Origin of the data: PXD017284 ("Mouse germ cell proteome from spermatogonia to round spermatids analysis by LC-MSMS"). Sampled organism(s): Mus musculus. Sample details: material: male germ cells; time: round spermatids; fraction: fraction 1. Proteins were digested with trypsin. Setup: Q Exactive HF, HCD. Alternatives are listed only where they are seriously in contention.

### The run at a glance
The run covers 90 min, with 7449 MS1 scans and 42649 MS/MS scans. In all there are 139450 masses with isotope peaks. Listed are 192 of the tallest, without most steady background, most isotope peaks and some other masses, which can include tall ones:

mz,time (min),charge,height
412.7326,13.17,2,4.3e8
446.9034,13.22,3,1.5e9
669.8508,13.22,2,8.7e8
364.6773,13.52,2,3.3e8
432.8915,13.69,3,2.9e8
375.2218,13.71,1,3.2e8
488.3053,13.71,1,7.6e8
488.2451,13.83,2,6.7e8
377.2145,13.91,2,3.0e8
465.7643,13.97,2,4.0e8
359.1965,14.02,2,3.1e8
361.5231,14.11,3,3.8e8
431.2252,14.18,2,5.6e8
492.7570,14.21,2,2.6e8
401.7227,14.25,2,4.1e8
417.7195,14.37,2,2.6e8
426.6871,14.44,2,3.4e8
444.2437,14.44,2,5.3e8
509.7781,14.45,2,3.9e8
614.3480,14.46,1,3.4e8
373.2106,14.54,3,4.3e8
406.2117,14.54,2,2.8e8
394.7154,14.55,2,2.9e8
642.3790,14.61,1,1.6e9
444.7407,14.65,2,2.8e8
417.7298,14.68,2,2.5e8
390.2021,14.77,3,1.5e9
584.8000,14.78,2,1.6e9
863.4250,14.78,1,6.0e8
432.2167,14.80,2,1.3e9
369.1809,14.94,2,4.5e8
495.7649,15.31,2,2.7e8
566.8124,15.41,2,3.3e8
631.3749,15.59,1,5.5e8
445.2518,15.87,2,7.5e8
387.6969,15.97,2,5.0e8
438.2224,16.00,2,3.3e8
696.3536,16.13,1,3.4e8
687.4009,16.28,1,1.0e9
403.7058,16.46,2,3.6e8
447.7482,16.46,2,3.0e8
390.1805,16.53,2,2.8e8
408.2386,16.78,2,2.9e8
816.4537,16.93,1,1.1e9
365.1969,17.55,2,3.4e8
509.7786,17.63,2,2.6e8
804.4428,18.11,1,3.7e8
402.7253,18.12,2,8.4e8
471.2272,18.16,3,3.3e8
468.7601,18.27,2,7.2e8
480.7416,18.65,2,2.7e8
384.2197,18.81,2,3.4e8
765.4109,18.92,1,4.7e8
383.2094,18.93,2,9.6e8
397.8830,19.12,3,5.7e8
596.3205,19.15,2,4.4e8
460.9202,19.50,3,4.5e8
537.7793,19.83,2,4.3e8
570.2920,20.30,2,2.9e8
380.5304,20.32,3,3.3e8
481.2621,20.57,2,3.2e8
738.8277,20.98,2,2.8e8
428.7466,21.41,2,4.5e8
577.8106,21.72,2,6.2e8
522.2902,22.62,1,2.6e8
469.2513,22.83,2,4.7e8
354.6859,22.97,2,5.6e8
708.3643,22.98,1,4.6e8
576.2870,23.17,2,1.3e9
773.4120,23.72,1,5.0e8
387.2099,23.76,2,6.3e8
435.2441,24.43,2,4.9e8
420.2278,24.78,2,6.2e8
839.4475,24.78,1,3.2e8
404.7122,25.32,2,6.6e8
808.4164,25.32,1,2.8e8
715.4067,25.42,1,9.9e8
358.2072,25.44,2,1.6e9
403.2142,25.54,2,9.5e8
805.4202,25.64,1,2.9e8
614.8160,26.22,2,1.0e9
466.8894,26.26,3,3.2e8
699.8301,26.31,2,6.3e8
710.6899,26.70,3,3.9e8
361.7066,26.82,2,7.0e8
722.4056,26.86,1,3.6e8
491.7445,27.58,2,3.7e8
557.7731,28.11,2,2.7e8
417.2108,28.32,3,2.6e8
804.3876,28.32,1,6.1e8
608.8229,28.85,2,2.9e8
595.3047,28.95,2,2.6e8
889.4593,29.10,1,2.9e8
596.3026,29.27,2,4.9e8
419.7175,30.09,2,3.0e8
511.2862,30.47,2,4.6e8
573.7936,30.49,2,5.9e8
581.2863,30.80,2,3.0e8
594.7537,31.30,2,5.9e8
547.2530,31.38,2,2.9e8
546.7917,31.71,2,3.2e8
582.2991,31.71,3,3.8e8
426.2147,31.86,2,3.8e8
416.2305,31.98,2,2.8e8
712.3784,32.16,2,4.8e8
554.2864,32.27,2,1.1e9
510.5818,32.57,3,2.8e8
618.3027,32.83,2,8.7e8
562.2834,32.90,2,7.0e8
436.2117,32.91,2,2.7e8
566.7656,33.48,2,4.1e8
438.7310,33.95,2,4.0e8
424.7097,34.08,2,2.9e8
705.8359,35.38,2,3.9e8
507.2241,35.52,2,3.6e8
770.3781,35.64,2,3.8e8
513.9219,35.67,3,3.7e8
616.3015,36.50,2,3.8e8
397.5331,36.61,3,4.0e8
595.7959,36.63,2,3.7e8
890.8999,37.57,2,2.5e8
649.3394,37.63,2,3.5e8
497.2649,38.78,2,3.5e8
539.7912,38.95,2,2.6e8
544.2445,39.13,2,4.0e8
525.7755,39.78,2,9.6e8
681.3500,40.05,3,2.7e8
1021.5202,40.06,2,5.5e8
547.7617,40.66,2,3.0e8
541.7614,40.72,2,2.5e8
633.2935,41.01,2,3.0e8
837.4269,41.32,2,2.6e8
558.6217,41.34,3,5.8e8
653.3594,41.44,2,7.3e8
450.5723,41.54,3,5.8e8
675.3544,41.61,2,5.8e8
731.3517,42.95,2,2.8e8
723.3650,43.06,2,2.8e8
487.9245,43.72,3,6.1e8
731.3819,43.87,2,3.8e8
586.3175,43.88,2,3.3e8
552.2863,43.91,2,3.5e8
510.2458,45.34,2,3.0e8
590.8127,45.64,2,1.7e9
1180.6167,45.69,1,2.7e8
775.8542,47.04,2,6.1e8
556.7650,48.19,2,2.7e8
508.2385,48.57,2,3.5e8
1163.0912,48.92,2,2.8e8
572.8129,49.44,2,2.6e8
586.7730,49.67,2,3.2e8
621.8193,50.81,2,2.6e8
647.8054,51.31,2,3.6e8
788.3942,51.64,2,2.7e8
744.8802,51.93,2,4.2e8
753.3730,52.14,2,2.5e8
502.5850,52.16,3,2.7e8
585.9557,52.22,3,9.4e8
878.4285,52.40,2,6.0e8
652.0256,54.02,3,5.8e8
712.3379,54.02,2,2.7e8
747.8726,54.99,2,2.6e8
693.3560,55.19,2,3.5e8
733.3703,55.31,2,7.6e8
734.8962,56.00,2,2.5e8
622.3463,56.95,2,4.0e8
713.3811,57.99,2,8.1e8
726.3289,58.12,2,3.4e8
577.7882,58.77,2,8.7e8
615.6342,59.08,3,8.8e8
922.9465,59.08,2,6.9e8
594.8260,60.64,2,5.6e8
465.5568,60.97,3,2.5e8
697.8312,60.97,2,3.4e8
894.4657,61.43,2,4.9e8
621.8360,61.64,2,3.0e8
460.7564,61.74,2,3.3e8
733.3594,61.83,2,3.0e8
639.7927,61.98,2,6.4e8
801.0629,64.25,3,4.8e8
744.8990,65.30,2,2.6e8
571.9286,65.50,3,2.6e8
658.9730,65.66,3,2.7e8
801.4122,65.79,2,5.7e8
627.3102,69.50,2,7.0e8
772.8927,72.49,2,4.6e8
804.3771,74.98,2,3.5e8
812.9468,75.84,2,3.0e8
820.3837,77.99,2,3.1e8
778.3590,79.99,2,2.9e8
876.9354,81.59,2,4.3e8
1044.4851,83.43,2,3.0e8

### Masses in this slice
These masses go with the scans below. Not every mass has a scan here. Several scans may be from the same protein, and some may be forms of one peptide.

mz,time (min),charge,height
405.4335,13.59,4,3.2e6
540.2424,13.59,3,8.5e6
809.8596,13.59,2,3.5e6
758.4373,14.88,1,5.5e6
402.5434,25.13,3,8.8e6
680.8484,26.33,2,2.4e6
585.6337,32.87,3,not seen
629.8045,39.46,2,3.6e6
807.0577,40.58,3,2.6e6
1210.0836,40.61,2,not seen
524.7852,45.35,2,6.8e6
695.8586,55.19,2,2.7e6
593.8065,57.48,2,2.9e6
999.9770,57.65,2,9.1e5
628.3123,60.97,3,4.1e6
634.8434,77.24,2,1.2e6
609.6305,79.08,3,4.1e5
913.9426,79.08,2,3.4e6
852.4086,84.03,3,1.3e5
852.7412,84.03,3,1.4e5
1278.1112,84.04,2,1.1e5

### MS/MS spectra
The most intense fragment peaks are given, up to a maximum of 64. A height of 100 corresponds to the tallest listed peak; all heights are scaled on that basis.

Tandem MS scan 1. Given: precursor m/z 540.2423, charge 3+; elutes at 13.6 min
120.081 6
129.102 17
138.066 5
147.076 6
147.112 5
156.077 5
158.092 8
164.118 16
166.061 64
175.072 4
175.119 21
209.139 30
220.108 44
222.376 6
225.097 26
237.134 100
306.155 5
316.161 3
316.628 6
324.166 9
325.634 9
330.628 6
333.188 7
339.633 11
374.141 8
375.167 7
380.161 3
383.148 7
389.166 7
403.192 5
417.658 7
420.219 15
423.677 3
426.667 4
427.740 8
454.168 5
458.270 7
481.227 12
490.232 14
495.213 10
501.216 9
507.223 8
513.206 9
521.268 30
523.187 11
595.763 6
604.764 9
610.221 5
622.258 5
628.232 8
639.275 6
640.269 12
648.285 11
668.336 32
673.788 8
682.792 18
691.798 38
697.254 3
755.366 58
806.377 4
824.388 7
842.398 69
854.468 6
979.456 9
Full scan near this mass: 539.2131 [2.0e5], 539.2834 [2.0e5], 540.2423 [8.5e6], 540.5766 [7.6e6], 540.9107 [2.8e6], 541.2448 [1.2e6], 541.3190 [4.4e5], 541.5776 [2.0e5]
Matched peaks:
120.081 imm. F
147.076 int. SS-CO
158.092 y1-NH3
175.072 int. SS
175.119 y1
209.139 a2
225.097 int. HS
237.134 b2
306.155 b3-H2O
316.161 y3-NH3
324.166 b3
333.188 y3
380.161 b8-H2O 2+
389.166 b8 2+
403.192 y4-NH3
420.219 y4
423.677 b9-H2O 2+
481.227 y9-H2O 2+
490.232 y9 2+
507.223 y15 3+
521.268 y5
595.763 y12-H2O 2+
604.764 y12 2+
622.258 b7-H2O
639.275 y13-H2O 2+
640.269 b7
648.285 y13 2+
668.336 y6
682.792 y14-H2O 2+
691.798 y14 2+
755.366 y7
824.388 y8-H2O
842.398 y8
979.456 y9
Interpretation: VHSSGGDHSSFTSGTR - almost certain, 99%
Protein: Zinc finger protein 318 (Znf318, Q99PP2)

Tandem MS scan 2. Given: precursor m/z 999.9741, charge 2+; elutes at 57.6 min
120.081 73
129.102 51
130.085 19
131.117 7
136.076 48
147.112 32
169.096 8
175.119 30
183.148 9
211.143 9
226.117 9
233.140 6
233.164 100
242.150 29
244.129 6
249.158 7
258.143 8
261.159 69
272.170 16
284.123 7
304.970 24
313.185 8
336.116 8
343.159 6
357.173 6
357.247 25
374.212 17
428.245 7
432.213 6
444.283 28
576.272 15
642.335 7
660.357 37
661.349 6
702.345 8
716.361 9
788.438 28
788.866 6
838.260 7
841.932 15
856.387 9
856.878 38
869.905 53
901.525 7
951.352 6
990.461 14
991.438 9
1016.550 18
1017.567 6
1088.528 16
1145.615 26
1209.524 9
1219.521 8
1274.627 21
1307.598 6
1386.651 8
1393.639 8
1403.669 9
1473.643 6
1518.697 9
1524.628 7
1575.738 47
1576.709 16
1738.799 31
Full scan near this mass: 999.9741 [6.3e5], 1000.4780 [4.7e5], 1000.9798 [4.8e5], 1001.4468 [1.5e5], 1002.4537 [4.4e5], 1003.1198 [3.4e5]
Matched peaks:
120.081 imm. F
129.102 y1-H2O
130.085 y1-NH3
136.076 imm. Y
147.112 y1
183.148 int. PL-CO
211.143 int. PL
233.164 a2
261.159 b2
336.116 int. YGD
357.247 y3
444.283 y4
642.335 y6-H2O
660.357 y6
702.345 y12 2+
788.438 y7
869.905 y15 2+
901.525 y8
1016.550 y9
1145.615 y10
1274.627 y11
1386.651 y12-NH3
1403.669 y12
1518.697 y13
1575.738 y14
1738.799 y15
Interpretation: FLYGDEEEDIKSESPLK - almost certain, 99%
Protein: Zinc finger protein 318 (Znf318, Q99PP2)

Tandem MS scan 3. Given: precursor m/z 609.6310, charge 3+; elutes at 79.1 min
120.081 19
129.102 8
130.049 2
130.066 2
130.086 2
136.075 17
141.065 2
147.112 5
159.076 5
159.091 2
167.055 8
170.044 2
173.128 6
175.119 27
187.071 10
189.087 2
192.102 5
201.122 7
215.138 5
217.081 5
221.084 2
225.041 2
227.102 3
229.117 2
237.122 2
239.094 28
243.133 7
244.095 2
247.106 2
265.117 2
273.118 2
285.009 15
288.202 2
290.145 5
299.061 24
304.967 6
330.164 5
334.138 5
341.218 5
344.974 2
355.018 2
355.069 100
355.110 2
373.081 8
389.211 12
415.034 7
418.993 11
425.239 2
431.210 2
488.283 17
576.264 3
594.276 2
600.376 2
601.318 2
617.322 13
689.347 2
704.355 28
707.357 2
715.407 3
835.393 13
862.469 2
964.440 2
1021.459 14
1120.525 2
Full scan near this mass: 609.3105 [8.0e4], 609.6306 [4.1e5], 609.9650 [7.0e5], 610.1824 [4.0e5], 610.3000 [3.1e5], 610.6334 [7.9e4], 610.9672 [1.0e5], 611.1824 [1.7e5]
Matched peaks:
136.075 imm. Y
175.119 y1
237.122 a2
247.106 b2-H2O
265.117 b2
273.118 y2-NH3
290.145 y2
330.164 int. SIE
334.138 b3-H2O
389.211 y3
431.210 int. TSIE
488.283 y4
576.264 b5-H2O
594.276 b5
617.322 y5
689.347 b6-H2O
704.355 y6
707.357 b6
835.393 y7
964.440 y8
1021.459 y9
1120.525 y10
Interpretation: YTSIELVGEMSEVVDR - almost certain, 99%
Protein: Transportin-3 (Tnpo3, Q6P2B1)

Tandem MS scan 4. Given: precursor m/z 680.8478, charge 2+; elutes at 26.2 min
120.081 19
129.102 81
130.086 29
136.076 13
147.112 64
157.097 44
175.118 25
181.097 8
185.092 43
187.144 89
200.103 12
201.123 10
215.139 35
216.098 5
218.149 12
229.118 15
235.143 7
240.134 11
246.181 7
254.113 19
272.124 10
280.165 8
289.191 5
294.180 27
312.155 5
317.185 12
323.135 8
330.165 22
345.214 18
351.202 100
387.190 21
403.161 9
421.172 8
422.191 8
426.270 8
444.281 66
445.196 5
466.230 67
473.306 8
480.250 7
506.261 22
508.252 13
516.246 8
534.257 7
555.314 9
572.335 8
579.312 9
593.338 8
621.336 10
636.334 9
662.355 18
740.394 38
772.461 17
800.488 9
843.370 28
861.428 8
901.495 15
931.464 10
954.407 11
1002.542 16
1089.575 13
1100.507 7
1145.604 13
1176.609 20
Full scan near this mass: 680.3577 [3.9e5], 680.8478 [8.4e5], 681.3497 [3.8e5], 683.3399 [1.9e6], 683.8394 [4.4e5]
Matched peaks:
129.102 y1-H2O
130.086 y1-NH3
147.112 y1
157.097 a2
185.092 b2
246.181 y2
254.113 b3-H2O
272.124 b3
312.155 int. ESL-H2O
330.165 int. ESL
426.270 y4-H2O
444.281 y4
555.314 y5-NH3
572.335 y5
772.461 y7
901.495 y8
1002.542 y9
1089.575 y10
1176.609 y11
Interpretation: SPSSTESLQPTVK - almost certain, 99%
Protein: Zinc finger protein 318 (Znf318, Q99PP2)

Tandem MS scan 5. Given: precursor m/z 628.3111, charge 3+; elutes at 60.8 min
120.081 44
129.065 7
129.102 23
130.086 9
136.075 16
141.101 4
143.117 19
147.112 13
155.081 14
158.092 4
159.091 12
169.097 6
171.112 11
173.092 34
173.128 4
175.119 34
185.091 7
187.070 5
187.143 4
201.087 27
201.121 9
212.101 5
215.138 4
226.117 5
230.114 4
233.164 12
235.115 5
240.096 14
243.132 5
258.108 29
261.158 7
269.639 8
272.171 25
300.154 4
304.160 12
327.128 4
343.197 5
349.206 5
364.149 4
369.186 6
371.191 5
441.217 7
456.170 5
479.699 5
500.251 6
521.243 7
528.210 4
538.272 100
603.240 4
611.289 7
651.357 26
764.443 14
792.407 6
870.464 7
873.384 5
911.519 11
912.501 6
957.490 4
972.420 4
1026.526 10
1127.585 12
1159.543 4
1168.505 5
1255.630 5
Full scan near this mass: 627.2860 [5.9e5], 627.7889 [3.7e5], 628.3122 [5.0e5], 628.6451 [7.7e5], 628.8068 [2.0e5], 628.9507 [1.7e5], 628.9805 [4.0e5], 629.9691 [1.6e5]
Matched peaks:
120.081 imm. F
143.117 int. GL-CO
158.092 y1-NH3
171.112 int. GL
173.092 a2
175.119 y1
187.070 int. EG
201.087 b2
215.138 int. LE-CO
230.114 a3
233.164 int. FL-CO
240.096 b3-H2O
243.132 int. LE
258.108 b3
261.158 int. FL
269.639 y4 2+
300.154 int. EGL
304.160 y2
343.197 a4
364.149 int. TDF
371.191 b4
441.217 y3
521.243 y4-NH3
538.272 y4
651.357 y5
764.443 y6
911.519 y7
972.420 b9
1026.526 y8
1127.585 y9
1255.630 y10
Interpretation: AEGLEQQTDFLLPHER - almost certain, 99%
Protein: Zinc finger protein 318 (Znf318, Q99PP2)

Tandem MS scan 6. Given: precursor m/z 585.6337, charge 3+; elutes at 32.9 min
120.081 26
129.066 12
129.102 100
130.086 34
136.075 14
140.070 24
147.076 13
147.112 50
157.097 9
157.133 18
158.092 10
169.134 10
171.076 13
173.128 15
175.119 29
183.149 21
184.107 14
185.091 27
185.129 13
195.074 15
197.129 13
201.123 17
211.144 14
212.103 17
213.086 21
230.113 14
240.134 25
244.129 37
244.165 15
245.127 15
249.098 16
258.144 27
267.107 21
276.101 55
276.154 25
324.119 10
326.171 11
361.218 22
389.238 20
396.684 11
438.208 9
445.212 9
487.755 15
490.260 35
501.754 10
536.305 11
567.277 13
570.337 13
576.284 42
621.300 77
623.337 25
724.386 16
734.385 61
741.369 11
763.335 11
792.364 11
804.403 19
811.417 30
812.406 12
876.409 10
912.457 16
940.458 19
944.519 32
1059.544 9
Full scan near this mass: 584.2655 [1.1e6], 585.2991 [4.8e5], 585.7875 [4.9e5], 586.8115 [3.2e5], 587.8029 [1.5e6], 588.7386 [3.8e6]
Matched peaks:
158.092 y1-NH3
175.119 y1
240.134 b2-H2O
245.127 y2-NH3
258.144 b2
326.171 int. DPL
361.218 y3
396.684 b7-H2O 2+
438.208 int. KDGH
445.212 b8-H2O 2+
490.260 y4
501.754 b9-H2O 2+
621.300 y5
734.385 y6
792.364 b7-H2O
944.519 y8
1059.544 y9
Interpretation: EKDGHKDPLLMEVSR picked at isotope +1 - almost certain, 99%
Protein: Zinc finger protein 318 (Znf318, Q99PP2)

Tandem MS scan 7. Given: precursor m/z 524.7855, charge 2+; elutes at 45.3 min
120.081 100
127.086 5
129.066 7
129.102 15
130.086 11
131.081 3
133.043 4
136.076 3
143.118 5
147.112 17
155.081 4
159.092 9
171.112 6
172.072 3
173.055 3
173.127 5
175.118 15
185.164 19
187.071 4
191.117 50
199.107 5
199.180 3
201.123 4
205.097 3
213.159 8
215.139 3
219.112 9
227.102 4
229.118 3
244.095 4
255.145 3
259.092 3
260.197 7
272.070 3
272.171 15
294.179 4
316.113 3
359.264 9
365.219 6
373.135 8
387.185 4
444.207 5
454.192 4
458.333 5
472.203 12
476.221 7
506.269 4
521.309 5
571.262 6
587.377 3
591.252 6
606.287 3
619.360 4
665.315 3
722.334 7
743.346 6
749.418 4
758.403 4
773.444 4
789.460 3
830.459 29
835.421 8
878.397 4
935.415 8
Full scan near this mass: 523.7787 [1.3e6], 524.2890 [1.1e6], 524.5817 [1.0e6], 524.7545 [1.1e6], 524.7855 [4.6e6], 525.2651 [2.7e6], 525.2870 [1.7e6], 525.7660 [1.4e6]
Matched peaks:
120.081 imm. F
129.102 y1-H2O
130.086 y1-NH3
147.112 y1
185.164 int. VL-CO
187.071 int. GE
191.117 a2
201.123 int. EV-CO
205.097 int. FG
213.159 int. VL
219.112 b2
229.118 int. EV
259.092 int. EE
260.197 y2
316.113 int. GEE
359.264 y3
373.135 int. GGEE
458.333 y4
587.377 y5
773.444 y7
830.459 y8
Interpretation: AFGGEEVVLK - almost certain, 99%
Protein: Zinc finger protein 318 (Znf318, Q99PP2)
Probable co-eluting peptide: LGSSLDWDR, charge 2, m/z 524.75; its peaks: b2 171.112, y1 175.118, y3 476.221, y4 591.252, y7 878.397, y8 935.415

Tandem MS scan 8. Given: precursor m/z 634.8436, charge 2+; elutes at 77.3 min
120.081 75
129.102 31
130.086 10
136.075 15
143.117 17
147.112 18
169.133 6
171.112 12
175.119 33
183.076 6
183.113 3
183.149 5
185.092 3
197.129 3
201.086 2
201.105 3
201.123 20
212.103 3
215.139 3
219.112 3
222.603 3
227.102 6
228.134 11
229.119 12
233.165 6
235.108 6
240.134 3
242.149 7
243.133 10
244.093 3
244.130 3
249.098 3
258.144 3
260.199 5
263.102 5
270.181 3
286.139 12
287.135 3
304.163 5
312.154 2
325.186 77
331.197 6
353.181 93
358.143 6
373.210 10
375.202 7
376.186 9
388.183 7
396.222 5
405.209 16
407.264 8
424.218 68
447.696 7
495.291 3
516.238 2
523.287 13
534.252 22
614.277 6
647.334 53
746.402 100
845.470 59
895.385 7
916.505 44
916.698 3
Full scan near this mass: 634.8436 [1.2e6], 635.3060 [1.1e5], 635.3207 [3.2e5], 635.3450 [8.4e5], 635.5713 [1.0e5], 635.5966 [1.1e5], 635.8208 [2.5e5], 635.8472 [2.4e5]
Matched peaks:
143.117 int. GL-CO
171.112 int. GL
175.119 y1
183.076 b2
212.103 a3
215.139 int. LE-CO
242.149 int. AGL
243.133 int. LE
270.181 int. AVV
287.135 y2-NH3
304.163 y2
325.186 a4
353.181 b4
388.183 y3-NH3
396.222 a5
405.209 y3
424.218 b5
495.291 a6
516.238 y4-H2O
523.287 b6
534.252 y4
647.334 y5
746.402 y6
845.470 y7
916.505 y8
Interpretation: [-17.0265]-QAGLAVVLETER - almost certain, 99%
Protein: Zinc finger protein 318 (Znf318, Q99PP2)

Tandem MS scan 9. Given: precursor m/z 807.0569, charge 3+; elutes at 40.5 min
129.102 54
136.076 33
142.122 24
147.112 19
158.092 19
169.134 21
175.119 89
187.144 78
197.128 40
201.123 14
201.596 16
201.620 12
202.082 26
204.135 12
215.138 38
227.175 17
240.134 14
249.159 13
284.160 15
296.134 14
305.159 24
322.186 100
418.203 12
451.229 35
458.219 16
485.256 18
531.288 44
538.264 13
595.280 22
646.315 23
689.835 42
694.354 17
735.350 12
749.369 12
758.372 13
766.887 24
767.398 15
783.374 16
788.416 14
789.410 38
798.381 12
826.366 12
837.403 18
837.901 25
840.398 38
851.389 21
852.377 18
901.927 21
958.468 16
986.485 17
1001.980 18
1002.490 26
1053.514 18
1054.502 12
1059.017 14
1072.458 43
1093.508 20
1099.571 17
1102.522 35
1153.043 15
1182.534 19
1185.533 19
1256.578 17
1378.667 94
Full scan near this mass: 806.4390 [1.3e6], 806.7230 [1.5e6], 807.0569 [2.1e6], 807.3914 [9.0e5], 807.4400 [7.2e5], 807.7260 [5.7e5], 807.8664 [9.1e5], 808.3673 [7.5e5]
Matched peaks:
158.092 y1-NH3
175.119 y1
187.144 a2
197.128 b2-H2O
201.123 int. SL
202.082 int. SN
215.138 b2
284.160 b3-H2O
296.134 int. TGH
418.203 y4
531.288 y5
646.315 y6
689.835 y13 2+
735.350 y21 3+
749.369 y14-H2O 2+
758.372 y14 2+
783.374 y7
837.403 y16 2+
837.901 y16 2+ 13C
840.398 y8
901.927 y17 2+
958.468 y18 2+
1001.980 y19 2+
1002.490 y19 2+ 13C
1053.514 y10
1059.017 y20 2+
1093.508 y21-H2O 2+
1102.522 y21 2+
1153.043 y22 2+
1182.534 y11
1378.667 y13
Interpretation: ITSNSLETGHPVENVGHDLGGER picked at isotope +1 - almost certain, 99%
Protein: Zinc finger protein 318 (Znf318, Q99PP2)

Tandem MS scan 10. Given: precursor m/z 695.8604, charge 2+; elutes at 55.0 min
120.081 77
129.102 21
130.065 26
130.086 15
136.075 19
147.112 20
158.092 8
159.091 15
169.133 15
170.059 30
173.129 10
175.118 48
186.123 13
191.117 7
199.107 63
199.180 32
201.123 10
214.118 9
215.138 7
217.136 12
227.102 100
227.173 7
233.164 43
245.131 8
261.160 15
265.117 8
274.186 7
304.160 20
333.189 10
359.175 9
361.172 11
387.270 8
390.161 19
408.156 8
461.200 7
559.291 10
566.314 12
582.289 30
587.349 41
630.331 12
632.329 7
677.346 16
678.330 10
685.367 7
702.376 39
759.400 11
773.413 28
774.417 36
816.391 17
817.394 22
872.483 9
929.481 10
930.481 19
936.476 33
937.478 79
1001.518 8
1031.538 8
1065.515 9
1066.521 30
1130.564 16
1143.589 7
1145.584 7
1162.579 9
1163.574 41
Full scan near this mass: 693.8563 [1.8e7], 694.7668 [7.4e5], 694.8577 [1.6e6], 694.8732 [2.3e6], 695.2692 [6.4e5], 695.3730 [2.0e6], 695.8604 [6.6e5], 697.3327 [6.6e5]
Matched peaks:
120.081 imm. F
129.102 y1-H2O
130.086 y1-NH3
147.112 y1
233.164 a2
261.160 b2
632.329 b5
759.400 y6
872.483 y7
1001.518 y8
1130.564 y9
Interpretation: FLEELNQQIEK - almost certain, 99%
Protein: Coiled-coil domain-containing protein 34 (Ccdc34, Q3UI66)

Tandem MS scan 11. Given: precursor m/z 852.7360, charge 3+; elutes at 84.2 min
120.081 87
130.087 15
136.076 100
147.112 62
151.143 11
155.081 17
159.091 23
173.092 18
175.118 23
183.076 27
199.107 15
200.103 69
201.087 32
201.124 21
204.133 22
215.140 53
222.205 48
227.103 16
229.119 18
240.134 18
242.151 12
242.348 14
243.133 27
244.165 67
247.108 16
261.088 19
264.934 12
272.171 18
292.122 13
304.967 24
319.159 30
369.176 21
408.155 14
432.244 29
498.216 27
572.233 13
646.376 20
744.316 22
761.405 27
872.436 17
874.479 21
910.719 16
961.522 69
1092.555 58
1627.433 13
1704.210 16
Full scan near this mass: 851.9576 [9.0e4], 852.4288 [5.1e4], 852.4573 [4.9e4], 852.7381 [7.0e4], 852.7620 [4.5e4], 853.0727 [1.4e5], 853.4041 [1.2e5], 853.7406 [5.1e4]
Matched peaks:
130.087 y1-NH3
136.076 imm. Y
147.112 y1
173.092 int. AE-CO
183.076 b2-NH3
199.107 int. EP-CO
200.103 b2
201.087 int. AE
201.124 int. SI
204.133 y2
215.140 int. TL
227.103 int. EP
229.119 int. ID
240.134 int. PAA
319.159 y3
369.176 int. EPAA
432.244 y4
498.216 int. PAAEE
572.233 b6-H2O
646.376 y6
761.405 y7
874.479 y8
961.522 y9
1092.555 y10
Interpretation: AQSSSEPAAEEYTLMSIDTIIN[+0.9840]GK - highly likely, 90%
Protein: Glutamate--cysteine ligase catalytic subunit (Gclc, P97494)

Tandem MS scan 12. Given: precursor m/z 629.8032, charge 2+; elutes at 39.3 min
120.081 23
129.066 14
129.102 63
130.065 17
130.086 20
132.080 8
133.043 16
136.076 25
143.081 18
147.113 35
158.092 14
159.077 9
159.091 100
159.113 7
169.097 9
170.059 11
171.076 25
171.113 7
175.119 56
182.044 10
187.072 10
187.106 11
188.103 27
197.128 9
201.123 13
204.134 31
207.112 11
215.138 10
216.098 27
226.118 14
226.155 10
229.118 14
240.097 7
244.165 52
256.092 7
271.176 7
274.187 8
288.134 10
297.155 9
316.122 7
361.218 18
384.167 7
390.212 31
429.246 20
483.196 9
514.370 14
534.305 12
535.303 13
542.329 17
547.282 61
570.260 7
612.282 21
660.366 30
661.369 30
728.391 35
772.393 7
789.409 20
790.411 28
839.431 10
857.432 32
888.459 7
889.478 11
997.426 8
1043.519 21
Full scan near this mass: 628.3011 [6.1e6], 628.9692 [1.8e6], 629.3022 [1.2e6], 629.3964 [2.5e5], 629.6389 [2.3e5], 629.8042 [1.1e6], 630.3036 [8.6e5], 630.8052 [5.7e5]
Matched peaks:
129.102 y1-H2O
130.086 y1-NH3
147.113 y1
159.091 imm. W
188.103 a2
216.098 b2
226.155 y2-H2O
244.165 y2
384.167 b3-H2O
429.246 y4
542.329 y5
728.391 y7
839.431 y8-H2O
857.432 y8
997.426 b9-H2O
1043.519 y9
Interpretation: NTWEGEIGQPK - almost certain, 99%
Protein: Zinc finger protein 318 (Znf318, Q99PP2)
Probable co-eluting peptide: KFSNQETC[+57.0215]VEIGESVR, charge 3, m/z 628.30; its peaks: y1 175.119, y2 274.187, y3 361.218, y5 547.282, y6 660.366, y7 789.409

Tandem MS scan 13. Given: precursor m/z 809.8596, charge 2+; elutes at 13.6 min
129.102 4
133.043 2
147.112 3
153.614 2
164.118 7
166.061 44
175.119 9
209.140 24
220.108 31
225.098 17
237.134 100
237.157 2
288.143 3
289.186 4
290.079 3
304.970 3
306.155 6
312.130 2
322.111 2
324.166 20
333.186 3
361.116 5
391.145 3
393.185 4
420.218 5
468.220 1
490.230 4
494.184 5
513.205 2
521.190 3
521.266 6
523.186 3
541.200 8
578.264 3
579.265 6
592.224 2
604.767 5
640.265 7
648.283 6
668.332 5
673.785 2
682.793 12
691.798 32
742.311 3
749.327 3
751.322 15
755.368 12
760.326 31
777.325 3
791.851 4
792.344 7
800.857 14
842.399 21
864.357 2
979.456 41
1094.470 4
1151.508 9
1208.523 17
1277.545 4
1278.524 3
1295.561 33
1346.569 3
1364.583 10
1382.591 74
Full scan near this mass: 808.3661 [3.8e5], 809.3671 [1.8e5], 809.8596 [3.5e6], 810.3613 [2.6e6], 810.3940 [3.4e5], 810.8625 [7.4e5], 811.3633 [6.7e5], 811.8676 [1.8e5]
Same neutral mass as scan 1, at another charge and at about the same time. Recurring here: scan 1's y6, y7, y8, y9, y9 2+, y12 2+, y13 2+ and y14 2+.
Matched peaks:
175.119 y1
209.140 a2
225.098 int. HS
237.134 b2
306.155 b3-H2O
312.130 int. HSS
324.166 b3
333.186 y3
393.185 b4-H2O
420.218 y4
468.220 b5
490.230 y9 2+
521.266 y5
604.767 y12 2+
640.265 b7
648.283 y13 2+
668.332 y6
682.793 y14-H2O 2+
691.798 y14 2+
749.327 a8
751.322 y15-H2O 2+
755.368 y7
760.326 y15 2+
777.325 b8
800.857 parent-H2O 2+
842.399 y8
864.357 b9
979.456 y9
1151.508 y11
1208.523 y12
1277.545 y13-H2O
1278.524 y13-NH3
1295.561 y13
1364.583 y14-H2O
1382.591 y14
Interpretation: VHSSGGDHSSFTSGTR - almost certain, 99%
Protein: Zinc finger protein 318 (Znf318, Q99PP2)

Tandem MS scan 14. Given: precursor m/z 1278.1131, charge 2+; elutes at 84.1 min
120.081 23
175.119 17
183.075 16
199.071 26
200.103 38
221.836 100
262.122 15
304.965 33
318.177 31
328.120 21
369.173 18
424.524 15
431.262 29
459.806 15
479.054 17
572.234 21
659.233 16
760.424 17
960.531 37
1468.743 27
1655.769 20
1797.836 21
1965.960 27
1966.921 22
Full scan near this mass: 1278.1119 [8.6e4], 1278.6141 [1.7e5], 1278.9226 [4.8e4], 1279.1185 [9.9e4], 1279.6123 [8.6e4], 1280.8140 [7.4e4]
Against scan 11, the neutral mass is about 0.97 Da lighter. Recurring here: scan 11's b2. Shifted by that mass: that scan's y3 to 318.177, y4 to 431.262, y7 to 760.424, y9 to 960.531.
Matched peaks:
183.075 b2-NH3
200.103 b2
318.177 y3
431.262 y4
572.234 b6-H2O
760.424 y7
960.531 y9
1468.743 y13
1965.960 y18
Interpretation: AQSSSEPAAEEYTLMSIDTIINGK - highly likely, 90%
Protein: Glutamate--cysteine ligase catalytic subunit (Gclc, P97494)

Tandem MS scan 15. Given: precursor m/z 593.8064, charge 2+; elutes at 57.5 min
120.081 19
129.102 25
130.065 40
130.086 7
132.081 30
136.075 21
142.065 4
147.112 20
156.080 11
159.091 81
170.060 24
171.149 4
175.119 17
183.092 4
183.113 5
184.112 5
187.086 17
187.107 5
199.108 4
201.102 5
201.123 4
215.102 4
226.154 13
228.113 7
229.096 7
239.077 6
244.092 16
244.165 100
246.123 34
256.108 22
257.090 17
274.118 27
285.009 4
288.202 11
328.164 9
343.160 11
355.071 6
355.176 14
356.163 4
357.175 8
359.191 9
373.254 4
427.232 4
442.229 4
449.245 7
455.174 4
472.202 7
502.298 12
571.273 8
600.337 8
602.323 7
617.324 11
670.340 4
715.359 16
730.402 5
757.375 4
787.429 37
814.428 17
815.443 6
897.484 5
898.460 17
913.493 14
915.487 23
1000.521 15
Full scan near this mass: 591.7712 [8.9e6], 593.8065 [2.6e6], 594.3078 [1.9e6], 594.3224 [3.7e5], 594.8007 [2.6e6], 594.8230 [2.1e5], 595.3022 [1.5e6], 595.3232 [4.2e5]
Matched peaks:
129.102 y1-H2O
130.086 y1-NH3
147.112 y1
159.091 imm. W
187.107 int. SV
215.102 int. VD
226.154 y2-H2O
244.092 int. DQ
244.165 y2
246.123 a2
256.108 b2-H2O
274.118 b2
343.160 int. VDQ
355.176 b3-H2O
357.175 int. DQI
359.191 y3
442.229 int. VVDQ
472.202 int. DQID
600.337 y5
715.359 y6
814.428 y7
913.493 y8
1000.521 y9
Interpretation: WSVVDQIDPK - almost certain, 99%
Protein: Zinc finger protein 318 (Znf318, Q99PP2)
Probable co-eluting peptide: SWQGLDEVVR, charge 2, m/z 594.80; its peaks: y1 175.119, y3 373.254, y4 502.298, y5 617.324, y6 730.402, y7 787.429, y8 915.487

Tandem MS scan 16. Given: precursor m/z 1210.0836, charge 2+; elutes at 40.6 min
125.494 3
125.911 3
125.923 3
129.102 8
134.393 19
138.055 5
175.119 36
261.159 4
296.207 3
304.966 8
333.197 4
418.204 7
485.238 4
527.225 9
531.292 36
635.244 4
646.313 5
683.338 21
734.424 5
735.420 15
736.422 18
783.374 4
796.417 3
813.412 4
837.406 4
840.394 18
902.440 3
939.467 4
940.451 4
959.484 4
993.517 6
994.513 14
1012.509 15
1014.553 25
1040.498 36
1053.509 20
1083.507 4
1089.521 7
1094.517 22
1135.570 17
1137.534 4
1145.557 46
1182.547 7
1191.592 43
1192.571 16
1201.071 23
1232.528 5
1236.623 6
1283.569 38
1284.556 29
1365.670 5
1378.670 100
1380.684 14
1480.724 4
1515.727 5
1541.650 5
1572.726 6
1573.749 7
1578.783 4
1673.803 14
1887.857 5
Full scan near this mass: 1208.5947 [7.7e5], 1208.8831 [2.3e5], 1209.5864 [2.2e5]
Matched peaks:
175.119 y1
418.204 y4
485.238 b5-H2O
531.292 y5
646.313 y6
683.338 b13 2+
783.374 y7
837.406 y16 2+
840.394 y8
939.467 y9
1012.509 a10
1040.498 b10
1053.509 y10
1137.534 b11
1182.547 y11
1201.071 parent-NH3 2+
1236.623 b12
1365.670 b13
1378.670 y13
1515.727 y14
1572.726 y15
1578.783 b15
1673.803 y16
1887.857 b18
Interpretation: ITSNSLETGHPVENVGHDLGGER picked at isotope +1 - almost certain, 99%
Protein: Zinc finger protein 318 (Znf318, Q99PP2)

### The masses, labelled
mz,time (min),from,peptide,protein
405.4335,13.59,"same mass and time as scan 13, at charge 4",VHSSGGDHSSFTSGTR,Znf318
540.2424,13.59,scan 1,VHSSGGDHSSFTSGTR,Znf318
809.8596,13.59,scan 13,VHSSGGDHSSFTSGTR,Znf318
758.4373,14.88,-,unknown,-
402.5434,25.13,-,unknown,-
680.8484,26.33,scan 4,SPSSTESLQPTVK,Znf318
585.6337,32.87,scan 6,EKDGHKDPLLMEVSR picked at isotope +1,Znf318
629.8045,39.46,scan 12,NTWEGEIGQPK,Znf318
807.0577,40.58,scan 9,ITSNSLETGHPVENVGHDLGGER picked at isotope +1,Znf318
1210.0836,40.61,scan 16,ITSNSLETGHPVENVGHDLGGER picked at isotope +1,Znf318
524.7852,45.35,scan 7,AFGGEEVVLK,Znf318
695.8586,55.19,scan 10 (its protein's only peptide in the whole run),FLEELNQQIEK,Ccdc34 (rests on one peptide)
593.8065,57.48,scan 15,WSVVDQIDPK,Znf318
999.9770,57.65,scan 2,FLYGDEEEDIKSESPLK,Znf318
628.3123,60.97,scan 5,AEGLEQQTDFLLPHER,Znf318
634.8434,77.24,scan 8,[-17.0265]-QAGLAVVLETER,Znf318
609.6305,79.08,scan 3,YTSIELVGEMSEVVDR,Tnpo3
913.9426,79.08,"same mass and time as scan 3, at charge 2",YTSIELVGEMSEVVDR,Tnpo3
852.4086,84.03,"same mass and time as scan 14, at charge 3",AQSSSEPAAEEYTLMSIDTIINGK,Gclc
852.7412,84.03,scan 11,AQSSSEPAAEEYTLMSIDTIIN[+0.9840]GK,Gclc
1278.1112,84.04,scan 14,AQSSSEPAAEEYTLMSIDTIINGK,Gclc

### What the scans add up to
- Scans 1, 2, 4, 5, 6, 7, 8, 9, 12, 13, 15 and 16: 10 peptides of Zinc finger protein 318 (Znf318, Q99PP2). These scans cover residues 316-331, 514-529, 567-583, 956-970, 1059-1071, 1205-1216, 1434-1443, 1683-1692, 1839-1849 and 2052-2074 of its 2237 residues.